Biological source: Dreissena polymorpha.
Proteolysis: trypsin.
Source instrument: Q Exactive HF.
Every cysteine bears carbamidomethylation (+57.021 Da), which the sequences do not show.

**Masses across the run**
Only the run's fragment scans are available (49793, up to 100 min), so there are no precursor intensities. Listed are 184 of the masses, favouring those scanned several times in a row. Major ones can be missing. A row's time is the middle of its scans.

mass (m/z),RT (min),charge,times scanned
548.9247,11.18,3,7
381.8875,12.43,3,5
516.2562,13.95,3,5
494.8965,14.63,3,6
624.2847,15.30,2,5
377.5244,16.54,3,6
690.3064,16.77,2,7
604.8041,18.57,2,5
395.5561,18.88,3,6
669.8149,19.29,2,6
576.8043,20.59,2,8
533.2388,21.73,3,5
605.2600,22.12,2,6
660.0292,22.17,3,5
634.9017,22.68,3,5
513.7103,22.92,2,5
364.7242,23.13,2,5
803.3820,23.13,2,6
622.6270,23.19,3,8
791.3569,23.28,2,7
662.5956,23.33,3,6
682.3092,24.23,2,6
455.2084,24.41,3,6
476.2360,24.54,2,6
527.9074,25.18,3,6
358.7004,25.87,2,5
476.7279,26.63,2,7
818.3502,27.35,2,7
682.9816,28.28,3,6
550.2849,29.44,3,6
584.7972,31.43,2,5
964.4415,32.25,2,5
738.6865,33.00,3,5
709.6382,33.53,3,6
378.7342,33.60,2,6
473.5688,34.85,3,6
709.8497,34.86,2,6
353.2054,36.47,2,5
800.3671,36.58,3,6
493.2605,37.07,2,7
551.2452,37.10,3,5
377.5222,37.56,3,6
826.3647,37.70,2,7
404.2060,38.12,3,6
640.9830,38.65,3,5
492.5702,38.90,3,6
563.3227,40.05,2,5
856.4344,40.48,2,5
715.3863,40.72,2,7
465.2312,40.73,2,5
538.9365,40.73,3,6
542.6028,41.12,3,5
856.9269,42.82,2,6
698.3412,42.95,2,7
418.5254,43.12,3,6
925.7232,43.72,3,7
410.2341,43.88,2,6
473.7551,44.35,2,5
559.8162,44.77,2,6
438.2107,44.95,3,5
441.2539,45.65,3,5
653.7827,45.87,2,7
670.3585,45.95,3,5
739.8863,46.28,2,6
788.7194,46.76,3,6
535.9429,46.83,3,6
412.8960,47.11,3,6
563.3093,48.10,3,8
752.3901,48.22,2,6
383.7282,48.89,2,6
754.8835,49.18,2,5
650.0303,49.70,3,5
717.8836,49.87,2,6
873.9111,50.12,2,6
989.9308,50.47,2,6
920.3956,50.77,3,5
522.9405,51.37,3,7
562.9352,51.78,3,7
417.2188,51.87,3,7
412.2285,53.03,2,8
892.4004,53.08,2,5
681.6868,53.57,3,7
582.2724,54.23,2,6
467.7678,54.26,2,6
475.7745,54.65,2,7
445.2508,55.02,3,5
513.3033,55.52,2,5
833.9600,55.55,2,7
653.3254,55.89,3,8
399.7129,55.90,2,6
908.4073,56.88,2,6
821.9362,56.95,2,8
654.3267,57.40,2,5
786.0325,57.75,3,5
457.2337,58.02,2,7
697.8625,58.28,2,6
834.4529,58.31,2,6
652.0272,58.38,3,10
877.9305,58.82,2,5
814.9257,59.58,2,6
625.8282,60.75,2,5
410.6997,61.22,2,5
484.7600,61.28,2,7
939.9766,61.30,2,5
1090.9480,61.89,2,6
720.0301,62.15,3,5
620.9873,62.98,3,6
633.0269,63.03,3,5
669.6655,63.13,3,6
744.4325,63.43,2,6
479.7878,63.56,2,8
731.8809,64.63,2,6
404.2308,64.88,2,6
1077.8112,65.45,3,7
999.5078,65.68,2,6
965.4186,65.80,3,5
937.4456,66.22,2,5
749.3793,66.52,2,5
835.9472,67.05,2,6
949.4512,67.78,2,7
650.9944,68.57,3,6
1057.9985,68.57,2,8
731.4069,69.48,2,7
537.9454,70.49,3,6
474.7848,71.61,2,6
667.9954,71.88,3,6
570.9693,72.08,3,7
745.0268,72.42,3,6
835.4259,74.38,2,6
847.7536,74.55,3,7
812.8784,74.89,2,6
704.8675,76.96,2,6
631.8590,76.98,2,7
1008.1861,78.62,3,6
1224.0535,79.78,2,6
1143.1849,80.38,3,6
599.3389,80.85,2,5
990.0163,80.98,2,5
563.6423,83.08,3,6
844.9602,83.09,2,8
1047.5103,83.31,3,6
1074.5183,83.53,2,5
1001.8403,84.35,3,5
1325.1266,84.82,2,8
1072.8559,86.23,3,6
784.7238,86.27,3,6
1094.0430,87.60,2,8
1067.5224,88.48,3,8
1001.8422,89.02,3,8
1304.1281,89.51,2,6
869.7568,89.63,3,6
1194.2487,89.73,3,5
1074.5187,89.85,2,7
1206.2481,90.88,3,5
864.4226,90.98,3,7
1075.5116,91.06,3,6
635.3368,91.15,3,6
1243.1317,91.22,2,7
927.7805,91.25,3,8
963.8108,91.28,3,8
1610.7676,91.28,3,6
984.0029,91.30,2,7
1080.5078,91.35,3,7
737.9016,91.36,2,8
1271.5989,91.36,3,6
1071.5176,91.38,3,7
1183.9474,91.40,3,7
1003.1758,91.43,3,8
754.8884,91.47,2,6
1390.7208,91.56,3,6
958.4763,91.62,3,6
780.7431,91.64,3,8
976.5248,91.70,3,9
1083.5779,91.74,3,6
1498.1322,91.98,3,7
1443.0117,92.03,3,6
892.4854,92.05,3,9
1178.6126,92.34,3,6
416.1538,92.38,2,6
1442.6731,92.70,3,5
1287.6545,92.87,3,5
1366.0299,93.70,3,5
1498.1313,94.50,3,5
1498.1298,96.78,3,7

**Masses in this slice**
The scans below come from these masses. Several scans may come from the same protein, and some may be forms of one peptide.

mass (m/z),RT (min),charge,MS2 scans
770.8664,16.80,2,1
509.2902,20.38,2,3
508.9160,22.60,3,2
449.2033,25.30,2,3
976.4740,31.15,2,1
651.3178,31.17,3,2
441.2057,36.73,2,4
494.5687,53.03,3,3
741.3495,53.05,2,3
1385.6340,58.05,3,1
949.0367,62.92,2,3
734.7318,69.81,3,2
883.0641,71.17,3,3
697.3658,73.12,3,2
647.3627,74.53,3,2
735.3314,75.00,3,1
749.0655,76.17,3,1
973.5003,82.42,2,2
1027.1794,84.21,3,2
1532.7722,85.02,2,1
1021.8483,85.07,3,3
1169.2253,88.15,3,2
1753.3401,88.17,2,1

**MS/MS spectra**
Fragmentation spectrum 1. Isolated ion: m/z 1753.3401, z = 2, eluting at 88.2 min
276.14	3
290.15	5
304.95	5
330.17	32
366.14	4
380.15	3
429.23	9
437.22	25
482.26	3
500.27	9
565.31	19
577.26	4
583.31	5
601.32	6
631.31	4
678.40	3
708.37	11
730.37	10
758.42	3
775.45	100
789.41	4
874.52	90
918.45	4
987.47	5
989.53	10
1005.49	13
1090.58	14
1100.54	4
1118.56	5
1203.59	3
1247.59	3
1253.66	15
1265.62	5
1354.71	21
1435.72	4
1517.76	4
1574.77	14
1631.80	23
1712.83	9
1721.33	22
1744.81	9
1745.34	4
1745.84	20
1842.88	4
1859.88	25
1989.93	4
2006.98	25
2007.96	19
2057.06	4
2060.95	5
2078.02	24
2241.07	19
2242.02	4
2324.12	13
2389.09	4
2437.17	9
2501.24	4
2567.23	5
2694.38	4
Peak assignments: {"276.14": "internal FQ", "290.15": "y2", "330.17": "b3", "429.23": "b4", "437.22": "y3", "482.26": "b5-H2O", "500.27": "b5", "565.31": "y4", "583.31": "b6-H2O", "601.32": "b6", "678.40": "y5", "730.37": "b7-H2O", "758.42": "y6-NH3", "775.45": "y6", "874.52": "y7", "987.47": "b9-H2O", "989.53": "y8", "1005.49": "b9", "1090.58": "y9", "1118.56": "b10", "1247.59": "b11-H2O", "1253.66": "y10", "1265.62": "b11", "1354.71": "y11", "1435.72": "b13-CH4SO", "1517.76": "y12", "1574.77": "y13", "1631.80": "y14", "1721.33": "precursor-CH4SO(2+)", "1744.81": "precursor-NH3(2+)", "1745.84": "y15", "1842.88": "y16-NH3", "1859.88": "y16", "1989.93": "y17-NH3", "2006.98": "y17", "2060.95": "y18-NH3", "2078.02": "y18", "2241.07": "y19", "2437.17": "y21-CH4SO"}
Proposed peptides:
* SELVATFQELM[Oxidation]YAFNNGGYTYTDVPIKFDR, 99%
Protein: Vitellogenin domain-containing protein (DPMN_192633, A0A9D4BFA6)

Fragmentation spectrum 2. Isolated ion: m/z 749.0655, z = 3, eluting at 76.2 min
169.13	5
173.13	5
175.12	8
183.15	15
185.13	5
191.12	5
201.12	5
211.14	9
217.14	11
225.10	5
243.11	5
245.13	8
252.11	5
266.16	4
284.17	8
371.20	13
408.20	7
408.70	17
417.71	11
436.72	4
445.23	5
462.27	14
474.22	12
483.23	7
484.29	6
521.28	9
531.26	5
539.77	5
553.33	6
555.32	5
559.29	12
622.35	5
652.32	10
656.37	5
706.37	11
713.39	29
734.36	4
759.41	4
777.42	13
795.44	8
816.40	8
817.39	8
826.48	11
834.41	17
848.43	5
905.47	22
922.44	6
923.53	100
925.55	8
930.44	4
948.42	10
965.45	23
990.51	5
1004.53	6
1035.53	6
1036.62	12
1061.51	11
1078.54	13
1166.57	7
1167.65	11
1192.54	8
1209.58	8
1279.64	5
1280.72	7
Peak assignments: {"173.13": "internal LS-CO", "183.15": "internal LP-CO", "185.13": "internal AL", "201.12": "internal LS", "211.14": "internal LP", "217.14": "internal ML-CO", "225.10": "internal SH", "245.13": "internal ML", "266.16": "y2-H2O", "284.17": "y2", "371.20": "y3", "408.70": "b7-H2O(2+)", "417.71": "b7(2+)", "462.27": "y9(2+)", "474.22": "b8-H2O(2+)", "483.23": "b8(2+)", "484.29": "y4", "531.26": "b9-NH3(2+)", "539.77": "b9(2+)", "553.33": "internal PLGTAL", "555.32": "y5", "656.37": "y6", "713.39": "y7", "816.40": "b7-H2O", "817.39": "b7-NH3", "826.48": "y8", "834.41": "b7", "923.53": "y9", "948.42": "b8-NH3", "965.45": "b8", "1036.62": "y10", "1061.51": "b9-NH3", "1078.54": "b9", "1167.65": "y11", "1192.54": "b10-NH3", "1209.58": "b10", "1280.72": "y12"}
Proposed peptides:
* [Carbamyl]-KKGDFNTMLMLPLGTALSHK, 45%
* KK[Carbamyl]GDFNTMLMLPLGTALSHK, 30%
* K[Carbamyl]KGDFNTMLMLPLGTALSHK, 10%
Same sequence; the site is what is uncertain.
Protein: Vitellogenin domain-containing protein (DPMN_192633, A0A9D4BFA6)

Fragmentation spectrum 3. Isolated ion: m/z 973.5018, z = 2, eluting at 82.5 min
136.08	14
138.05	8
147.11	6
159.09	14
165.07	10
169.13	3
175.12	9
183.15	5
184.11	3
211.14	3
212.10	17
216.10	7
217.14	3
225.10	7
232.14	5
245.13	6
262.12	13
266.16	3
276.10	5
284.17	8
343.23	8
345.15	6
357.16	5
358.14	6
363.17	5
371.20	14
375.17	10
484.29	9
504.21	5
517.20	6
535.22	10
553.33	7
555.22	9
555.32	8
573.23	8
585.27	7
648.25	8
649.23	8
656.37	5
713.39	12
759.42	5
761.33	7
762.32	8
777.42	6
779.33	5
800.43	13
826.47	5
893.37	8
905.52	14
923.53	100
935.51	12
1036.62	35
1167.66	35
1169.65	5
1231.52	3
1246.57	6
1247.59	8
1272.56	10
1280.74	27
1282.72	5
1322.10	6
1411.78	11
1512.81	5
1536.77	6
Peak assignments: {"147.11": "y1", "183.15": "internal LP-CO", "211.14": "internal LP", "216.10": "internal NT", "217.14": "internal ML-CO", "225.10": "internal SH", "245.13": "internal ML", "262.12": "internal FN", "266.16": "y2-H2O", "284.17": "y2", "345.15": "internal FNT-H2O", "363.17": "internal FNT", "371.20": "y3", "484.29": "y4", "517.20": "b5-H2O", "535.22": "b5", "553.33": "internal PLGTAL", "555.32": "y5", "648.25": "b6-H2O", "649.23": "b6-NH3", "656.37": "y6", "713.39": "y7", "761.33": "b7-H2O", "762.32": "b7-NH3", "779.33": "b7", "826.47": "y8", "893.37": "b8-NH3", "905.52": "y9-H2O", "923.53": "y9", "1036.62": "y10", "1167.66": "y11", "1280.74": "y12", "1411.78": "y13", "1512.81": "y14"}
Proposed peptides:
* GDFNTMLMLPLGTALSHK, 99%
Protein: Vitellogenin domain-containing protein (DPMN_192633, A0A9D4BFA6)

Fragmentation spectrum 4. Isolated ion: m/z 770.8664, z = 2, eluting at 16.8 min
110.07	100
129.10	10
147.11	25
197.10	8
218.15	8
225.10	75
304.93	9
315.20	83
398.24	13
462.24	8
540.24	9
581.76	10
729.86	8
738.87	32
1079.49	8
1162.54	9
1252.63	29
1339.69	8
Peak assignments: {"110.07": "imm H", "129.10": "y1-H2O", "147.11": "y1", "197.10": "a2", "218.15": "y2", "225.10": "b2", "315.20": "y3", "398.24": "y4-CH4SO", "462.24": "y4", "540.24": "b5", "738.87": "precursor-CH4SO(2+)", "1079.49": "b10", "1252.63": "y12-CH4SO"}
Proposed peptides:
* HSSVEAM[Oxidation]HAIM[Oxidation]PAK, 90%
Protein: Vitellogenin domain-containing protein (DPMN_192633, A0A9D4BFA6)

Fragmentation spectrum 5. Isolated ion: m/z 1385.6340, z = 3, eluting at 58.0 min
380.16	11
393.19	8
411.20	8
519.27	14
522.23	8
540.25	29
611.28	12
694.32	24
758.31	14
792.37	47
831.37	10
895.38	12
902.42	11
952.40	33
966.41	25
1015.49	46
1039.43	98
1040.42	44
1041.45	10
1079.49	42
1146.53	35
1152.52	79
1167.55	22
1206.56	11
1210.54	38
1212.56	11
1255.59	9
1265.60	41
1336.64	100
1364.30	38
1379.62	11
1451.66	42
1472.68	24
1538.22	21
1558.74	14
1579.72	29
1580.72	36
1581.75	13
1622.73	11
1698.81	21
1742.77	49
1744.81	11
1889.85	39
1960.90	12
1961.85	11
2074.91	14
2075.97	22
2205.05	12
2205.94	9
Peak assignments: {"393.19": "b4-H2O", "411.20": "b4", "519.27": "y4", "522.23": "b5-H2O", "540.25": "b5", "611.28": "b6", "694.32": "b7-CH4SO", "758.31": "b7", "792.37": "y7", "895.38": "b8", "902.42": "b17-H2O(2+)", "952.40": "y8", "966.41": "b9", "1015.49": "b10-CH4SO", "1039.43": "y9", "1079.49": "b10", "1146.53": "b11-CH4SO", "1152.52": "y10", "1206.56": "b22(2+)", "1210.54": "b11", "1265.60": "y11", "1336.64": "y12", "1379.62": "precursor-NH3(3+)", "1451.66": "y13", "1472.68": "y26(2+)", "1538.22": "y27(2+)", "1579.72": "y14", "1580.72": "y14 iso1", "1698.81": "y30(2+)", "1742.77": "y15", "1889.85": "y16", "1960.90": "y17"}
Proposed peptides:
* HSSVEAM[Oxidation]HAIMPAKDAEKEN[Deamidated]AFYQDALLSCGSEACLR as its M+1 isotope, 70%
* HSSVEAM[Oxidation]HAIMPAKDAEKENAFYQDALLSCGSEACLR as its M+2 isotope, 20%
Deamidation and a 13C precursor both add about 1 Da.
Protein: Vitellogenin domain-containing protein (DPMN_192633, A0A9D4BFA6)

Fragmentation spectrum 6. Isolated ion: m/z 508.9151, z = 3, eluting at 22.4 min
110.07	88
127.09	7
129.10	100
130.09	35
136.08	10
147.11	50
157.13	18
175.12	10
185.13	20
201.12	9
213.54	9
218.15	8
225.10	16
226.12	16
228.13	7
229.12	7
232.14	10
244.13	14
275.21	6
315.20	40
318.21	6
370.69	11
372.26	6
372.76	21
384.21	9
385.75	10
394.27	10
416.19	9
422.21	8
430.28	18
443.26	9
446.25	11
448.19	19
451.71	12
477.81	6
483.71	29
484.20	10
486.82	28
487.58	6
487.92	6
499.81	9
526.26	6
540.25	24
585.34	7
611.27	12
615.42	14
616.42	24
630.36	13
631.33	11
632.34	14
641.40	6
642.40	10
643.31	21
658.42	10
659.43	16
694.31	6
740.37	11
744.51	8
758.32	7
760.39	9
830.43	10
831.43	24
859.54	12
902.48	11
Against scan 4, this peptide measures about 15.99 Da lighter. Recurring here: scan 4's b2, b5, y1, y2 and y3. Shifted by that mass: that scan's y4 to 446.25.
Peak assignments: {"110.07": "imm H", "129.10": "y1-H2O", "130.09": "y1-NH3", "147.11": "y1", "201.12": "y2-NH3", "218.15": "y2", "225.10": "b2", "315.20": "y3", "384.21": "y7(2+)", "446.25": "y4", "448.19": "b8(2+)", "483.71": "b9(2+)", "487.58": "precursor-CH4SO(3+)", "487.92": "precursor-CH4SO(3+) iso1", "540.25": "b5", "611.27": "b6", "630.36": "y6", "694.31": "b7-CH4SO", "758.32": "b7"}
Proposed peptides:
* HSSVEAM[Oxidation]HAIMPAK, 99%
Protein: Vitellogenin domain-containing protein (DPMN_192633, A0A9D4BFA6)

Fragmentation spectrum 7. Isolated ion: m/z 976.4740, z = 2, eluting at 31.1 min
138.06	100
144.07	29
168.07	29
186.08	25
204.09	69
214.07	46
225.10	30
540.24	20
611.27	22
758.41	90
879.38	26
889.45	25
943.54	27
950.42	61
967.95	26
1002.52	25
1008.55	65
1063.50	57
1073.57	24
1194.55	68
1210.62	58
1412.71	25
Against scan 6, the neutral mass is about 427.21 Da heavier. The peaks in common include scan 6's b2, b5 and b6.
Peak assignments: {"225.10": "b2", "540.24": "b5", "611.27": "b6", "758.41": "y7", "879.38": "b8", "889.45": "y8", "950.42": "b9", "967.95": "precursor-NH3(2+)", "1002.52": "y9", "1063.50": "b10", "1073.57": "y10", "1194.55": "b11", "1210.62": "y11", "1412.71": "y13"}
Proposed peptides:
* HSSVEAMHAIMPAKDAEK, 90%
Protein: Vitellogenin domain-containing protein (DPMN_192633, A0A9D4BFA6)

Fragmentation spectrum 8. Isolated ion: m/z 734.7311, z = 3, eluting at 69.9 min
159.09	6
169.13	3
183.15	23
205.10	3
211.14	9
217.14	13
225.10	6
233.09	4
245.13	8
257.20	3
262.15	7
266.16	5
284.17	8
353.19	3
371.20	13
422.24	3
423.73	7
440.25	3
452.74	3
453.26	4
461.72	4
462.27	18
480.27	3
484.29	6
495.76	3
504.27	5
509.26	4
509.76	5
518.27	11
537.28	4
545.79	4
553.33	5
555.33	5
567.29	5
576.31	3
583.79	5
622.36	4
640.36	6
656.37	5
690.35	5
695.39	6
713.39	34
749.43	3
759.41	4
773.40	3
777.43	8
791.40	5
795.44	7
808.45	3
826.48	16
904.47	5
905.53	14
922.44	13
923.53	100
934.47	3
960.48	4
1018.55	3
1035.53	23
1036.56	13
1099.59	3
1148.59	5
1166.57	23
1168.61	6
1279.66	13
Against scan 3, the neutral mass is about 256.18 Da heavier. Recurring here: scan 3's y2, y3, y4, y5, y6, y7, y8 and y9. Moved by the same mass: scan 3's b5 to 791.40 (b7 here), b7 to 1035.53 (b9 here).
Peak assignments: {"183.15": "internal LP-CO", "205.10": "internal TM-CO", "211.14": "internal LP", "217.14": "internal ML-CO", "225.10": "internal SH", "233.09": "internal TM", "245.13": "internal ML", "257.20": "b2", "266.16": "y2-H2O", "284.17": "y2", "353.19": "y3-H2O", "371.20": "y3", "440.25": "internal PLGTA", "453.26": "y9-H2O(2+)", "461.72": "b8(2+)", "462.27": "y9(2+)", "484.29": "y4", "509.26": "b9-H2O(2+)", "509.76": "b9-NH3(2+)", "518.27": "b9(2+)", "553.33": "internal PLGTAL", "555.33": "y5", "576.31": "b5", "583.79": "b10(2+)", "656.37": "y6", "690.35": "b6", "695.39": "y7-H2O", "713.39": "y7", "773.40": "b7-H2O", "791.40": "b7", "826.48": "y8", "905.53": "y9-H2O", "922.44": "b8", "923.53": "y9", "1035.53": "b9", "1166.57": "b10", "1279.66": "b11"}
Proposed peptides:
* KKGDFNTMLMLPLGTALSHK, 99%
Protein: Vitellogenin domain-containing protein (DPMN_192633, A0A9D4BFA6)

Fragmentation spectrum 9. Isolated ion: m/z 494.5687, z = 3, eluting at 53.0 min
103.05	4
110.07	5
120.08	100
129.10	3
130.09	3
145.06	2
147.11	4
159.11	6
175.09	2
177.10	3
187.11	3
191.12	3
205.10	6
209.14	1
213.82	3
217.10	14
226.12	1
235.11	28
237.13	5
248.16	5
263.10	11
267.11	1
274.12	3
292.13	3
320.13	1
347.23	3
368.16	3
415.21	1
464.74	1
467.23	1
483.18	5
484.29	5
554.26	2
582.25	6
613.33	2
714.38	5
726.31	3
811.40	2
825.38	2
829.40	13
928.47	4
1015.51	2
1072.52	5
Peak assignments: {"110.07": "imm H", "120.08": "imm F", "129.10": "y1-H2O", "130.09": "y1-NH3", "145.06": "internal GS", "147.11": "y1", "159.11": "internal SV-CO", "177.10": "internal FG-CO", "187.11": "internal SV", "205.10": "internal FG", "209.14": "internal HV-CO", "235.11": "a2", "237.13": "internal HV", "248.16": "y2", "263.10": "b2", "267.11": "internal EH", "274.12": "internal FGS-H2O", "292.13": "internal FGS", "320.13": "internal DFG", "347.23": "y3", "368.16": "internal TEH", "415.21": "y7(2+)", "464.74": "y8(2+)", "467.23": "internal TEHV", "483.18": "internal DTEH", "484.29": "y4", "613.33": "y5", "714.38": "y6", "811.40": "y7-H2O", "829.40": "y7", "928.47": "y8", "1015.51": "y9", "1072.52": "y10"}
Proposed peptides:
* FDFGSVDTEHVTK, 99%
Protein: Vitellogenin domain-containing protein (DPMN_192633, A0A9D4BFA6)

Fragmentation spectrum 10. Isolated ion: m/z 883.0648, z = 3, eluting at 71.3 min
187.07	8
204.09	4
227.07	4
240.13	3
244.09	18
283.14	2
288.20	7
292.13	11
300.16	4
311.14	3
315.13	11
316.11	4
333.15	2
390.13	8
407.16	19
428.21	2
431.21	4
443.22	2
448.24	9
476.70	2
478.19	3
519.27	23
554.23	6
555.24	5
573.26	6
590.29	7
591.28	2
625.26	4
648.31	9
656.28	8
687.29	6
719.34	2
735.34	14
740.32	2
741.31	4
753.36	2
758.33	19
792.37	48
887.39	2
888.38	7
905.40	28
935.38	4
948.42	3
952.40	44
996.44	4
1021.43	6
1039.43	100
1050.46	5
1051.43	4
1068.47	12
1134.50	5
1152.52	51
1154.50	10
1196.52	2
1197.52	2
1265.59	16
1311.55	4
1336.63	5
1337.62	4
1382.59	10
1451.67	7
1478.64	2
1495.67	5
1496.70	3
Peak assignments: {"187.07": "b2", "244.09": "internal EN", "283.14": "internal FY-CO", "288.20": "y2", "292.13": "internal YQ", "300.16": "internal DAL", "311.14": "internal FY", "315.13": "internal ENA", "316.11": "b3", "333.15": "internal NAF", "407.16": "internal YQD", "428.21": "internal QDAL", "431.21": "y3-NH3", "443.22": "internal KENA", "448.24": "y3", "476.70": "y8(2+)", "478.19": "internal YQDA", "519.27": "y4", "555.24": "b5-H2O", "573.26": "b5", "648.31": "y5", "656.28": "b11(2+)", "687.29": "b6", "735.34": "y6", "740.32": "b7-H2O", "741.31": "b7-NH3", "758.33": "b7", "792.37": "y7", "887.39": "b8-H2O", "888.38": "b8-NH3", "905.40": "b8", "935.38": "y8-NH3", "952.40": "y8", "1021.43": "y9-H2O", "1039.43": "y9", "1050.46": "b9-H2O", "1051.43": "b9-NH3", "1068.47": "b9", "1134.50": "y10-H2O", "1152.52": "y10", "1196.52": "b10", "1197.52": "b10 iso1", "1265.59": "y11", "1311.55": "b11", "1336.63": "y12", "1382.59": "b12", "1451.67": "y13", "1478.64": "b13-NH3", "1495.67": "b13"}
Proposed peptides:
* DAEKENAFYQDALLSCGSEACLR, 99%
Protein: Vitellogenin domain-containing protein (DPMN_192633, A0A9D4BFA6)

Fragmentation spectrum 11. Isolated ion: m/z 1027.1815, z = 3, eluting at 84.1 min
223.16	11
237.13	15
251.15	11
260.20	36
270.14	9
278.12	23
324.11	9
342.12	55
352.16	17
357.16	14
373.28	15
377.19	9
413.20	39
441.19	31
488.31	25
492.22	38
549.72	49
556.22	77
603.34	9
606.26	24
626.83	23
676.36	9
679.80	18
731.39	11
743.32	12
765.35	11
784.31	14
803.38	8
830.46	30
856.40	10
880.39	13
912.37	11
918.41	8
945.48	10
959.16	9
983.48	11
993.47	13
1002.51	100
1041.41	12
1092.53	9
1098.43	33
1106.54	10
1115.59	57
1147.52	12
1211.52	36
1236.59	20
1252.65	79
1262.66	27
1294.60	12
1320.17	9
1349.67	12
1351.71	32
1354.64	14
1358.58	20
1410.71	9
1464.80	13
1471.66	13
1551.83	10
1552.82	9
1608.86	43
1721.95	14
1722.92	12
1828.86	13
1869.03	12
Peak assignments: {"223.16": "internal HI-CO", "237.13": "internal HV", "251.15": "internal HI", "260.20": "y2", "278.12": "b3-CH4SO", "324.11": "b3-H2O", "342.12": "b3", "352.16": "internal HVD", "357.16": "internal PMQ", "373.28": "y3", "377.19": "b4-CH4SO", "413.20": "a4", "441.19": "b4", "488.31": "y4", "492.22": "b5-CH4SO", "549.72": "b10(2+)", "556.22": "b5", "603.34": "y5", "606.26": "b11(2+)", "626.83": "y11(2+)", "676.36": "y12(2+)", "679.80": "b12(2+)", "731.39": "y6", "784.31": "b7", "830.46": "y7", "912.37": "b8", "945.48": "y8", "959.16": "y26(3+)", "1002.51": "y9", "1041.41": "b9", "1098.43": "b10", "1115.59": "y10", "1147.52": "b11-CH4SO", "1211.52": "b11", "1252.65": "y11", "1262.66": "y23(2+)", "1320.17": "y24(2+)", "1351.71": "y12", "1358.58": "b12", "1464.80": "y13", "1471.66": "b13", "1551.83": "y14", "1608.86": "y15", "1721.95": "y16"}
Proposed peptides:
* M[Oxidation]GHVDPMQEGLFIGSLVHIGDVQDDILK, 99%
Protein: Vitellogenin domain-containing protein (DPMN_192633, A0A9D4BFA6)

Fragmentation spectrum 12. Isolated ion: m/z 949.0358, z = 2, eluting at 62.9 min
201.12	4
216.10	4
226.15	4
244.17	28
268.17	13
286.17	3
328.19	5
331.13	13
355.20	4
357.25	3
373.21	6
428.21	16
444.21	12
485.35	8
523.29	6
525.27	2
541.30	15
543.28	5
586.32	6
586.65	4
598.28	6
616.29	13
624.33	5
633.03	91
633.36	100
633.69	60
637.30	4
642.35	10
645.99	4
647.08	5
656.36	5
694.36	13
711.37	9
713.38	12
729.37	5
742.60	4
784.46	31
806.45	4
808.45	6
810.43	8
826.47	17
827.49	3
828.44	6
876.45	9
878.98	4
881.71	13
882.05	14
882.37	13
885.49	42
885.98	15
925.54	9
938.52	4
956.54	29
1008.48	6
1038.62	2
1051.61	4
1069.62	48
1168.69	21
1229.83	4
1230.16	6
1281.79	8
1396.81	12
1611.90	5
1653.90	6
Peak assignments: {"226.15": "y2-H2O", "244.17": "y2", "268.17": "b3-H2O", "286.17": "b3", "328.19": "internal DLV", "331.13": "internal SQD", "355.20": "b4-H2O", "357.25": "y3", "373.21": "b4", "428.21": "internal PSDK", "444.21": "internal ISQD", "485.35": "y4", "541.30": "internal PSDKL", "598.28": "b6-H2O", "616.29": "b6", "711.37": "b7-H2O", "729.37": "b7", "784.46": "y7", "806.45": "y15(2+)", "810.43": "b8-H2O", "828.44": "b8", "885.49": "y8", "938.52": "y9-H2O", "956.54": "y9", "1051.61": "y10-H2O", "1069.62": "y10", "1168.69": "y11", "1281.79": "y12", "1396.81": "y13", "1611.90": "y15", "1653.90": "b16"}
Proposed peptides:
* ATISQDLVLATPSDKLPK, 99%
Protein: Vitellogenin domain-containing protein (DPMN_192633, A0A9D4BFA6)

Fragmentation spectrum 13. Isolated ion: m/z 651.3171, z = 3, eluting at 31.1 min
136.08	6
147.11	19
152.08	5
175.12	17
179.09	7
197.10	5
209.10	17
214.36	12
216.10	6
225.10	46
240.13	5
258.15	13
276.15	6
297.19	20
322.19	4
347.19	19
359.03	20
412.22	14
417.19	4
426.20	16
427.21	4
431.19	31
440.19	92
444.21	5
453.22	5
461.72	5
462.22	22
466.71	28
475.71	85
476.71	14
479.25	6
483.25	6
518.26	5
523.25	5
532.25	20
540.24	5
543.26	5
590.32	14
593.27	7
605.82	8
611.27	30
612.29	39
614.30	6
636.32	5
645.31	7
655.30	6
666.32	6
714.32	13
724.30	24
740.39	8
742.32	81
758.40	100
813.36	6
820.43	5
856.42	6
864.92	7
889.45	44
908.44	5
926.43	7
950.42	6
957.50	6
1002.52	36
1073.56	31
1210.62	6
Same neutral mass as scan 7, at another charge and at about the same time. Shared peaks include that scan's b5, b6, b9, y7, y8, y9, y10 and y11.
Peak assignments: {"147.11": "y1", "197.10": "a2", "209.10": "internal HA", "225.10": "b2", "258.15": "y2-H2O", "276.15": "y2", "297.19": "internal PAK", "322.19": "internal HAI", "347.19": "y3", "412.22": "internal PAKD", "431.19": "b8-H2O(2+)", "440.19": "b8(2+)", "444.21": "y4-H2O", "462.22": "y4", "466.71": "b9-H2O(2+)", "475.71": "b9(2+)", "523.25": "b10-H2O(2+)", "532.25": "b10(2+)", "540.24": "b5", "590.32": "y5", "593.27": "b6-H2O", "605.82": "y11(2+)", "611.27": "b6", "612.29": "internal PAKDAE", "645.31": "precursor-H2O(3+)", "714.32": "a7", "724.30": "b7-H2O", "740.39": "y7-H2O", "742.32": "b7", "758.40": "y7", "889.45": "y8", "950.42": "b9", "1002.52": "y9", "1073.56": "y10", "1210.62": "y11"}
Proposed peptides:
* HSSVEAMHAIMPAKDAEK, 99%
Protein: Vitellogenin domain-containing protein (DPMN_192633, A0A9D4BFA6)

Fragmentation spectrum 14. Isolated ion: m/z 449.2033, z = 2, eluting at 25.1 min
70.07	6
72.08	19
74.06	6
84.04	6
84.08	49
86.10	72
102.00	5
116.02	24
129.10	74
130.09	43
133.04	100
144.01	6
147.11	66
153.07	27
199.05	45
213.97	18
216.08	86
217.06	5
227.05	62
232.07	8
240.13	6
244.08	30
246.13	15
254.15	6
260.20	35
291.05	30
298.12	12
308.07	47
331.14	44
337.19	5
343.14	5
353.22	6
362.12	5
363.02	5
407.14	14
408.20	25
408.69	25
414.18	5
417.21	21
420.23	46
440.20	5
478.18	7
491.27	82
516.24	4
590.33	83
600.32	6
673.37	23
Peak assignments: {"72.08": "imm V", "84.08": "imm K-NH3", "86.10": "imm L/I", "129.10": "y1-H2O", "130.09": "y1-NH3", "133.04": "a1", "147.11": "y1", "232.07": "internal AC", "244.08": "b2-CH4SO", "260.20": "y2", "308.07": "b2", "331.14": "internal VAC", "343.14": "b3-CH4SO", "407.14": "b3", "414.18": "b4-CH4SO", "417.21": "precursor-CH4SO(2+)", "420.23": "y3", "440.20": "precursor-H2O(2+)", "478.18": "b4", "491.27": "y4", "590.33": "y5", "673.37": "y6-CH4SO"}
Proposed peptides:
* CM[Oxidation]VACLK, 99%
Protein: Vitellogenin domain-containing protein (DPMN_192633, A0A9D4BFA6)

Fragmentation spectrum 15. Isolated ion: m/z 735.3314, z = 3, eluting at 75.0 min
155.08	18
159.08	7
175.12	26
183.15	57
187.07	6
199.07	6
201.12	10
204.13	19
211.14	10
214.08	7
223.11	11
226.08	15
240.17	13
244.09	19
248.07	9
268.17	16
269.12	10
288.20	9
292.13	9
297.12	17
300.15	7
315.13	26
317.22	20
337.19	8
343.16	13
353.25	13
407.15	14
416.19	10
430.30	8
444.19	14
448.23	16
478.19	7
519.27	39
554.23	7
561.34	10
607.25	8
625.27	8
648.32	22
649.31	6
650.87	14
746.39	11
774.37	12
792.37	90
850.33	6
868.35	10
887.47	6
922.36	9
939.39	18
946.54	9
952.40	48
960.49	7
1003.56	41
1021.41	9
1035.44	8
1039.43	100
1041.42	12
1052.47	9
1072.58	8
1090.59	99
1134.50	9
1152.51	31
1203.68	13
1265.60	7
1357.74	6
Relative to scan 10, this peptide measures about 443.20 Da lighter. The peaks in common include scan 10's y3, y4, y5, y7, y8, y9, y10 and y11. Shifted by that mass: that scan's b6 to 244.09 (b2 here), b7 to 315.13 (b3 here), b9 to 625.27 (b5 here), b11 to 868.35 (b7 here), b12 to 939.39 (b8 here).
Peak assignments: {"159.08": "internal DA-CO", "175.12": "y1", "187.07": "internal DA", "201.12": "internal LS", "226.08": "b2-H2O", "244.09": "b2", "248.07": "internal SC", "288.20": "y2", "292.13": "internal YQ", "297.12": "b3-H2O", "300.15": "internal DAL", "315.13": "b3", "407.15": "internal YQD", "444.19": "b4-H2O", "448.23": "y3", "478.19": "internal YQDA", "519.27": "y4", "554.23": "internal FYQD", "607.25": "b5-H2O", "625.27": "b5", "648.32": "y5", "792.37": "y7", "850.33": "b7-H2O", "868.35": "b7", "922.36": "b8-NH3", "939.39": "b8", "952.40": "y8", "1021.41": "y9-H2O", "1035.44": "b9-NH3", "1039.43": "y9", "1052.47": "b9", "1134.50": "y10-H2O", "1152.51": "y10", "1265.60": "y11"}
Proposed peptides:
* ENAFYQDALLSCGSEACLR, 99%
Protein: Vitellogenin domain-containing protein (DPMN_192633, A0A9D4BFA6)

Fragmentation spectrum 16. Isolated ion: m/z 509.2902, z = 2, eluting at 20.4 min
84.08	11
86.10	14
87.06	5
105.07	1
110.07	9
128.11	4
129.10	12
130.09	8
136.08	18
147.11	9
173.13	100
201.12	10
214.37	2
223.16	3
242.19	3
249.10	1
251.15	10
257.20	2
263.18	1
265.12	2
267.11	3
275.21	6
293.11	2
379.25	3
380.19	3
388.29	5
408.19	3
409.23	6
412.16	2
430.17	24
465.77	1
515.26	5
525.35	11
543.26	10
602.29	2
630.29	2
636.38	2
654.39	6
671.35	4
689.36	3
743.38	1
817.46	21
Peak assignments: {"84.08": "imm K-NH3", "86.10": "imm L/I", "110.07": "imm H", "129.10": "y1-H2O", "130.09": "y1-NH3", "136.08": "imm Y", "147.11": "y1", "173.13": "a2", "201.12": "b2", "223.16": "internal HL-CO", "242.19": "internal LK", "249.10": "internal EH-H2O", "251.15": "internal HL", "257.20": "y2-H2O", "263.18": "y4(2+)", "265.12": "internal YE-CO", "267.11": "internal EH", "275.21": "y2", "293.11": "internal YE", "379.25": "internal HLK", "380.19": "internal EHL", "388.29": "y3", "409.23": "y6(2+)", "412.16": "internal YEH-H2O", "430.17": "internal YEH", "465.77": "y7(2+)", "525.35": "y4", "543.26": "internal IYEH", "602.29": "a5", "630.29": "b5", "636.38": "y5-H2O", "654.39": "y5", "743.38": "b6", "817.46": "y6"}
Proposed peptides:
* SIYEHLKK, 99%
Protein: Vitellogenin domain-containing protein (DPMN_192633, A0A9D4BFA6)

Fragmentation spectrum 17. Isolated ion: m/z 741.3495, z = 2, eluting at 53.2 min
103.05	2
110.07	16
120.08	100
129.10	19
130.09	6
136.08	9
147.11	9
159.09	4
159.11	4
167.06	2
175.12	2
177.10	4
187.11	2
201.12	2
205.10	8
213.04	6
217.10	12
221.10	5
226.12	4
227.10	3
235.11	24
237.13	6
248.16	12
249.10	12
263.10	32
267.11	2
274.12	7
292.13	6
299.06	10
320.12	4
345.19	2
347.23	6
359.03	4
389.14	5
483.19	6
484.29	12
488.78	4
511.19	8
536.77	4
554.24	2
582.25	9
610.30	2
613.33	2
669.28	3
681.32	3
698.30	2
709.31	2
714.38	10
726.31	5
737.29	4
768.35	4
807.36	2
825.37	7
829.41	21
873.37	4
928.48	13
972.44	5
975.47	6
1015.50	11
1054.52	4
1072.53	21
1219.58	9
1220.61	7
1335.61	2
Same neutral mass as scan 9, at another charge and at about the same time. Shared peaks include scan 9's y3, y4, y5, y6, y7, y8, y9 and y10.
Peak assignments: {"110.07": "imm H", "120.08": "imm F", "129.10": "y1-H2O", "130.09": "y1-NH3", "147.11": "y1", "159.11": "internal SV-CO", "177.10": "internal FG-CO", "187.11": "internal SV", "201.12": "internal VT", "205.10": "internal FG", "235.11": "a2", "237.13": "internal HV", "248.16": "y2", "249.10": "internal EH-H2O", "263.10": "b2", "267.11": "internal EH", "274.12": "internal FGS-H2O", "292.13": "internal FGS", "320.12": "internal DFG", "347.23": "y3", "483.19": "internal DTEH", "484.29": "y4", "536.77": "y10(2+)", "610.30": "y11(2+)", "613.33": "y5", "714.38": "y6", "829.41": "y7", "928.48": "y8", "1015.50": "y9", "1054.52": "y10-H2O", "1072.53": "y10", "1219.58": "y11"}
Proposed peptides:
* FDFGSVDTEHVTK, 99%
Protein: Vitellogenin domain-containing protein (DPMN_192633, A0A9D4BFA6)

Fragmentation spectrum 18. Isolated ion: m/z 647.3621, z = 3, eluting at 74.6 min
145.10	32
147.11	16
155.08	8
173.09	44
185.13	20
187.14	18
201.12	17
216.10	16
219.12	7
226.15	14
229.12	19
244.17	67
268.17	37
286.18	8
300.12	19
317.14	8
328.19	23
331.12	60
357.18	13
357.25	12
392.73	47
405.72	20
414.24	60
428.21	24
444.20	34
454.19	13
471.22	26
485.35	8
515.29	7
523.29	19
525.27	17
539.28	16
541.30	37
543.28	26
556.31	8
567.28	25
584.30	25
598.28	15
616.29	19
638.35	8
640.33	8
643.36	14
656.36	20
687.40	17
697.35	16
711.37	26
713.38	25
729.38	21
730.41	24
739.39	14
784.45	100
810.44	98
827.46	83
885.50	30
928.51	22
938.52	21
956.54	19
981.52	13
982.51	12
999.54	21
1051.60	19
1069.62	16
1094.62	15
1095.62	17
Peak assignments: none
Proposed peptides: unassigned

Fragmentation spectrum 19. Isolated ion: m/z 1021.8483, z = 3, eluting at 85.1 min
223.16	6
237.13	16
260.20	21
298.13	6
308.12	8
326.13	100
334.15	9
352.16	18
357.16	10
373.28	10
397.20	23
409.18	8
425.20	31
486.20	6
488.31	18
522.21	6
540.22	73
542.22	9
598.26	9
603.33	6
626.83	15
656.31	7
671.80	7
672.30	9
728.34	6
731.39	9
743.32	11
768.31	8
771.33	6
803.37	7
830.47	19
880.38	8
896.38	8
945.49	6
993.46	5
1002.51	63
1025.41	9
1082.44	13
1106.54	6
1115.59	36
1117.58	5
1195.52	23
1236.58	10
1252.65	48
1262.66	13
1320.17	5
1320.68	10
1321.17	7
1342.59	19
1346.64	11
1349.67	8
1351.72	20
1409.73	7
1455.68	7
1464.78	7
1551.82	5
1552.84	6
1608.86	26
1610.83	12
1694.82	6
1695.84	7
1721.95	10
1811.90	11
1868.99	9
Compared with scan 11, this peptide measures about 16.00 Da lighter. Recurring here: scan 11's y11, y11(2+), y12, y14, y15, y16, y23(2+) and y24(2+). Shifted by that mass: scan 11's b3 to 326.13, b4 to 425.20, b5 to 540.22, b7 to 768.31, b8 to 896.38.
Peak assignments: {"237.13": "internal HV", "260.20": "y2", "298.13": "a3", "308.12": "b3-H2O", "326.13": "b3", "352.16": "internal HVD", "357.16": "internal PMQ", "373.28": "y3", "397.20": "a4", "409.18": "internal GHVD", "425.20": "b4", "486.20": "internal PMQE", "488.31": "y4", "522.21": "b5-H2O", "540.22": "b5", "598.26": "b11(2+)", "603.33": "y5", "626.83": "y11(2+)", "656.31": "internal PMQEGL", "671.80": "b12(2+)", "672.30": "b12(2+) iso1", "728.34": "b13(2+)", "731.39": "y6", "768.31": "b7", "830.47": "y7", "896.38": "b8", "945.49": "y8", "1002.51": "y9", "1025.41": "b9", "1082.44": "b10", "1115.59": "y10", "1195.52": "b11", "1252.65": "y11", "1262.66": "y23(2+)", "1320.17": "y24(2+)", "1320.68": "y24(2+) iso1", "1342.59": "b12", "1351.72": "y12", "1455.68": "b13", "1551.82": "y14", "1552.84": "y14 iso1", "1608.86": "y15", "1694.82": "b16-H2O", "1721.95": "y16", "1811.90": "b17", "1868.99": "y17"}
Proposed peptides:
* MGHVDPMQEGLFIGSLVHIGDVQDDILK, 99%
Protein: Vitellogenin domain-containing protein (DPMN_192633, A0A9D4BFA6)

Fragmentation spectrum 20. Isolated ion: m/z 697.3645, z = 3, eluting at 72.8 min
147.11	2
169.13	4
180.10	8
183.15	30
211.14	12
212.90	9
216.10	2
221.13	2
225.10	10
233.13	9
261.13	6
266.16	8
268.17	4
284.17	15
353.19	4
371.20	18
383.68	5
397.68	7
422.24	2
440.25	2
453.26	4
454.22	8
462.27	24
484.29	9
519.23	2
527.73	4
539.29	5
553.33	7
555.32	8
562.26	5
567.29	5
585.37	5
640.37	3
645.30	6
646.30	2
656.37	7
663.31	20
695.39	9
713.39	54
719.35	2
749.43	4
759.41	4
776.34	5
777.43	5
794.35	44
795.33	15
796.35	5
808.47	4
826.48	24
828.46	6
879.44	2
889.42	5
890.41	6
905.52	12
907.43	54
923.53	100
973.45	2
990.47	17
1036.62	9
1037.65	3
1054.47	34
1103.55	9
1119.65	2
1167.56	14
Compared with scan 8, this peptide measures about 112.10 Da lighter. The peaks in common include scan 8's y3, y4, y5, y6, y7, y8, y9 and y9(2+). Shifted by that mass, divided by the ion's charge: that scan's b10 to 1054.47 (b9 here), b10(2+) to 527.73 (b9(2+) here), b11 to 1167.56 (b10 here).
Peak assignments: {"147.11": "y1", "183.15": "internal LP-CO", "211.14": "internal LP", "216.10": "b4-NH3(2+)", "225.10": "internal SH", "233.13": "internal LM[Oxidation]-CO", "261.13": "internal LM[Oxidation]", "266.16": "y2-H2O", "268.17": "internal PLG", "284.17": "y2", "353.19": "y3-H2O", "371.20": "y3", "397.68": "b7(2+)", "440.25": "internal PLGTA", "453.26": "y9-H2O(2+)", "454.22": "b8(2+)", "462.27": "y9(2+)", "484.29": "y4", "519.23": "b9-NH3(2+)", "527.73": "b9(2+)", "553.33": "internal PLGTAL", "555.32": "y5", "562.26": "b5", "645.30": "b6-H2O", "656.37": "y6", "663.31": "b6", "695.39": "y7-H2O", "713.39": "y7", "776.34": "b7-H2O", "794.35": "b7", "808.47": "y8-H2O", "826.48": "y8", "879.44": "a8", "889.42": "b8-H2O", "890.41": "b8-NH3", "905.52": "y9-H2O", "907.43": "b8", "923.53": "y9", "990.47": "b9-CH4SO", "1036.62": "y10", "1054.47": "b9", "1103.55": "b10-CH4SO", "1119.65": "y11-CH4SO", "1167.56": "b10"}
Proposed peptides:
* KGDFNTMLM[Oxidation]LPLGTALSHK, 99%
Protein: Vitellogenin domain-containing protein (DPMN_192633, A0A9D4BFA6)

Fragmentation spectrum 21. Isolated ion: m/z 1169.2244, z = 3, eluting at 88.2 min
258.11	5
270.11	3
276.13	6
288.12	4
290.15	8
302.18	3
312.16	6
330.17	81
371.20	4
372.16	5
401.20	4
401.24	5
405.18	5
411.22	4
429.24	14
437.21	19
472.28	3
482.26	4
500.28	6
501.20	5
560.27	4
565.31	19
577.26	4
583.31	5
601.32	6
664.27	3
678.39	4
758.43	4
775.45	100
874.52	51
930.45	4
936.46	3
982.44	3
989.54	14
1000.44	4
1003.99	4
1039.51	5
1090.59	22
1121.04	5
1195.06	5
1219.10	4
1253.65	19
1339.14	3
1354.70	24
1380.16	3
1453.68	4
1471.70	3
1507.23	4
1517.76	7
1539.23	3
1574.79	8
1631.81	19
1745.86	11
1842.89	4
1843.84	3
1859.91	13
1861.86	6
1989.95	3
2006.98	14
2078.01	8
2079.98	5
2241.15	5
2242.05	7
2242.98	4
Same neutral mass as scan 1, at another charge and at about the same time. Recurring here: that scan's y11, y12, y13, y14, y15, y16, y17 and y18.
Peak assignments: {"258.11": "internal QE", "276.13": "internal FQ", "290.15": "y2", "312.16": "b3-H2O", "330.17": "b3", "401.24": "a4", "405.18": "internal FQE", "411.22": "b4-H2O", "429.24": "b4", "437.21": "y3", "472.28": "a5", "482.26": "b5-H2O", "500.28": "b5", "565.31": "y4", "583.31": "b6-H2O", "601.32": "b6", "758.43": "y6-NH3", "775.45": "y6", "874.52": "y7", "930.45": "y16(2+)", "989.54": "y8", "1003.99": "y17(2+)", "1039.51": "y18(2+)", "1090.59": "y9", "1121.04": "y19(2+)", "1253.65": "y10", "1354.70": "y11", "1507.23": "y26-CH4SO(2+)", "1517.76": "y12", "1539.23": "y26(2+)", "1574.79": "y13", "1631.81": "y14", "1745.86": "y15", "1859.91": "y16", "1989.95": "y17-NH3", "2006.98": "y17", "2078.01": "y18"}
Proposed peptides:
* SELVATFQELM[Oxidation]YAFNNGGYTYTDVPIKFDR, 99%
Protein: Vitellogenin domain-containing protein (DPMN_192633, A0A9D4BFA6)

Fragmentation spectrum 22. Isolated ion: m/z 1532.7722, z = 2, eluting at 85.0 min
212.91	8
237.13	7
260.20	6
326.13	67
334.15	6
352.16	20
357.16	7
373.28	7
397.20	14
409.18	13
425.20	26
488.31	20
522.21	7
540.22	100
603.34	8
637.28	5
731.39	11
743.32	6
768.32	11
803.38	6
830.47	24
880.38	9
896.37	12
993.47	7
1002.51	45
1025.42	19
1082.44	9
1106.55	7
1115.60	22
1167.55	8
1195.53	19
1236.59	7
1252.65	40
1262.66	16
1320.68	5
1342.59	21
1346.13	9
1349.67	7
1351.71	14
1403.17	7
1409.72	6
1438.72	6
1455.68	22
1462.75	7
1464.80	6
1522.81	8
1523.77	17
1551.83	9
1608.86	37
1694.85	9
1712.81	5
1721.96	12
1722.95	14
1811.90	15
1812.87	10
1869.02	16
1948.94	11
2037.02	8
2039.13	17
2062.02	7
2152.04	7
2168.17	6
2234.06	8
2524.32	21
Peak assignments: {"237.13": "internal HV", "260.20": "y2", "326.13": "b3", "352.16": "internal HVD", "357.16": "internal PMQ", "373.28": "y3", "397.20": "a4", "409.18": "internal GHVD", "425.20": "b4", "488.31": "y4", "522.21": "b5-H2O", "540.22": "b5", "603.34": "y5", "637.28": "b6", "731.39": "y6", "768.32": "b7", "830.47": "y7", "896.37": "b8", "1002.51": "y9", "1025.42": "b9", "1082.44": "b10", "1115.60": "y10", "1195.53": "b11", "1252.65": "y11", "1262.66": "y23(2+)", "1342.59": "b12", "1346.13": "b25(2+)", "1351.71": "y12", "1455.68": "b13", "1464.80": "y13", "1523.77": "precursor-NH3(2+)", "1551.83": "y14", "1608.86": "y15", "1712.81": "b16", "1721.96": "y16", "1722.95": "y16 iso1", "1811.90": "b17", "1869.02": "y17", "1948.94": "b18", "2039.13": "y19", "2062.02": "b19", "2168.17": "y20", "2234.06": "b21", "2524.32": "y23"}
Proposed peptides:
* MGHVDPMQEGLFIGSLVHIGDVQDDILK as its M+1 isotope, 99%
Protein: Vitellogenin domain-containing protein (DPMN_192633, A0A9D4BFA6)

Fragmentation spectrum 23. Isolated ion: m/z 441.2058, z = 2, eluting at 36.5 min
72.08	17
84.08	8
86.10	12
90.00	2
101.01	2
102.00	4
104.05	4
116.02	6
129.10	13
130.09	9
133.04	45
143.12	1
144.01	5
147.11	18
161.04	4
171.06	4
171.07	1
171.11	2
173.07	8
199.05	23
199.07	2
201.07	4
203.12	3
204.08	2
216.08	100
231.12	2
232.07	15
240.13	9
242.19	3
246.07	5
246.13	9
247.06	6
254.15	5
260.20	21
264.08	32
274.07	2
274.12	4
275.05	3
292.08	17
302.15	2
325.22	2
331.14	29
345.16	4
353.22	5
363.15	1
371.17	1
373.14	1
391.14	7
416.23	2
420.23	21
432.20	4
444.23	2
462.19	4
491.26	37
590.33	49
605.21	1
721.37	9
Compared with scan 14, the neutral mass is about 16.00 Da lighter. Recurring here: scan 14's y1, y2, y3, y4 and y5. Shifted by that mass: that scan's b2 to 292.08, b3 to 391.14, b4 to 462.19.
Peak assignments: {"72.08": "imm V", "84.08": "imm K-NH3", "86.10": "imm L/I", "104.05": "imm M", "129.10": "y1-H2O", "130.09": "y1-NH3", "133.04": "a1", "143.12": "internal VA-CO", "147.11": "y1", "171.11": "internal VA", "203.12": "internal MV-CO", "204.08": "internal AC-CO", "231.12": "internal MV", "232.07": "internal AC", "242.19": "y2-H2O", "246.13": "internal CL-CO", "260.20": "y2", "264.08": "a2", "274.07": "b2-H2O", "274.12": "internal CL", "292.08": "b2", "302.15": "internal MVA", "331.14": "internal VAC", "345.16": "internal ACL", "363.15": "a3", "391.14": "b3", "420.23": "y3", "432.20": "precursor-H2O(2+)", "444.23": "internal VACL", "462.19": "b4", "491.26": "y4", "590.33": "y5", "721.37": "y6"}
Proposed peptides:
* CMVACLK, 99%
Protein: Vitellogenin domain-containing protein (DPMN_192633, A0A9D4BFA6)

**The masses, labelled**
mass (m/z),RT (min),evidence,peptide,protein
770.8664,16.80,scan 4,HSSVEAM[Oxidation]HAIM[Oxidation]PAK,Vitellogenin domain-containing protein (A0A9D4BFA6)
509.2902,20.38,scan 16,SIYEHLKK,Vitellogenin domain-containing protein (A0A9D4BFA6)
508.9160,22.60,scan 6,HSSVEAM[Oxidation]HAIMPAK,Vitellogenin domain-containing protein (A0A9D4BFA6)
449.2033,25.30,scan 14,CM[Oxidation]VACLK,Vitellogenin domain-containing protein (A0A9D4BFA6)
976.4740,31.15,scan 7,HSSVEAMHAIMPAKDAEK,Vitellogenin domain-containing protein (A0A9D4BFA6)
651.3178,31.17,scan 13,HSSVEAMHAIMPAKDAEK,Vitellogenin domain-containing protein (A0A9D4BFA6)
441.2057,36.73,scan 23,CMVACLK,Vitellogenin domain-containing protein (A0A9D4BFA6)
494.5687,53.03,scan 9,FDFGSVDTEHVTK,Vitellogenin domain-containing protein (A0A9D4BFA6)
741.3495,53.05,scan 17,FDFGSVDTEHVTK,Vitellogenin domain-containing protein (A0A9D4BFA6)
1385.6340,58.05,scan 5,HSSVEAM[Oxidation]HAIMPAKDAEKEN[Deamidated]AFYQDALLSCGSEACLR as its M+1 isotope (uncertain),Vitellogenin domain-containing protein (A0A9D4BFA6)
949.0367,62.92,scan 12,ATISQDLVLATPSDKLPK,Vitellogenin domain-containing protein (A0A9D4BFA6)
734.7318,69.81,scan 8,KKGDFNTMLMLPLGTALSHK,Vitellogenin domain-containing protein (A0A9D4BFA6)
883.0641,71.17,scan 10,DAEKENAFYQDALLSCGSEACLR,Vitellogenin domain-containing protein (A0A9D4BFA6)
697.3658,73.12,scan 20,KGDFNTMLM[Oxidation]LPLGTALSHK,Vitellogenin domain-containing protein (A0A9D4BFA6)
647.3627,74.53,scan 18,unlabelled,-
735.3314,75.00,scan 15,ENAFYQDALLSCGSEACLR,Vitellogenin domain-containing protein (A0A9D4BFA6)
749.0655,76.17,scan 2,[Carbamyl]-KKGDFNTMLMLPLGTALSHK (site uncertain),Vitellogenin domain-containing protein (A0A9D4BFA6)
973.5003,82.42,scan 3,GDFNTMLMLPLGTALSHK,Vitellogenin domain-containing protein (A0A9D4BFA6)
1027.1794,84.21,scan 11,M[Oxidation]GHVDPMQEGLFIGSLVHIGDVQDDILK,Vitellogenin domain-containing protein (A0A9D4BFA6)
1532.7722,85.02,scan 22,MGHVDPMQEGLFIGSLVHIGDVQDDILK as its M+1 isotope,Vitellogenin domain-containing protein (A0A9D4BFA6)
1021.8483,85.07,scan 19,MGHVDPMQEGLFIGSLVHIGDVQDDILK,Vitellogenin domain-containing protein (A0A9D4BFA6)
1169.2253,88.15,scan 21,SELVATFQELM[Oxidation]YAFNNGGYTYTDVPIKFDR,Vitellogenin domain-containing protein (A0A9D4BFA6)
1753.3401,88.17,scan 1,SELVATFQELM[Oxidation]YAFNNGGYTYTDVPIKFDR,Vitellogenin domain-containing protein (A0A9D4BFA6)

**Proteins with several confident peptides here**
- Scans 1, 2, 3, 4, 5, 6, 7, 8, 9, 10, 11, 12, 13, 14, 15, 16, 17, 19, 20, 21, 22 and 23: 14 peptides of Vitellogenin domain-containing protein (DPMN_192633, A0A9D4BFA6). These scans cover residues 291-308, 323-365 and 372-470 of its 1555 residues.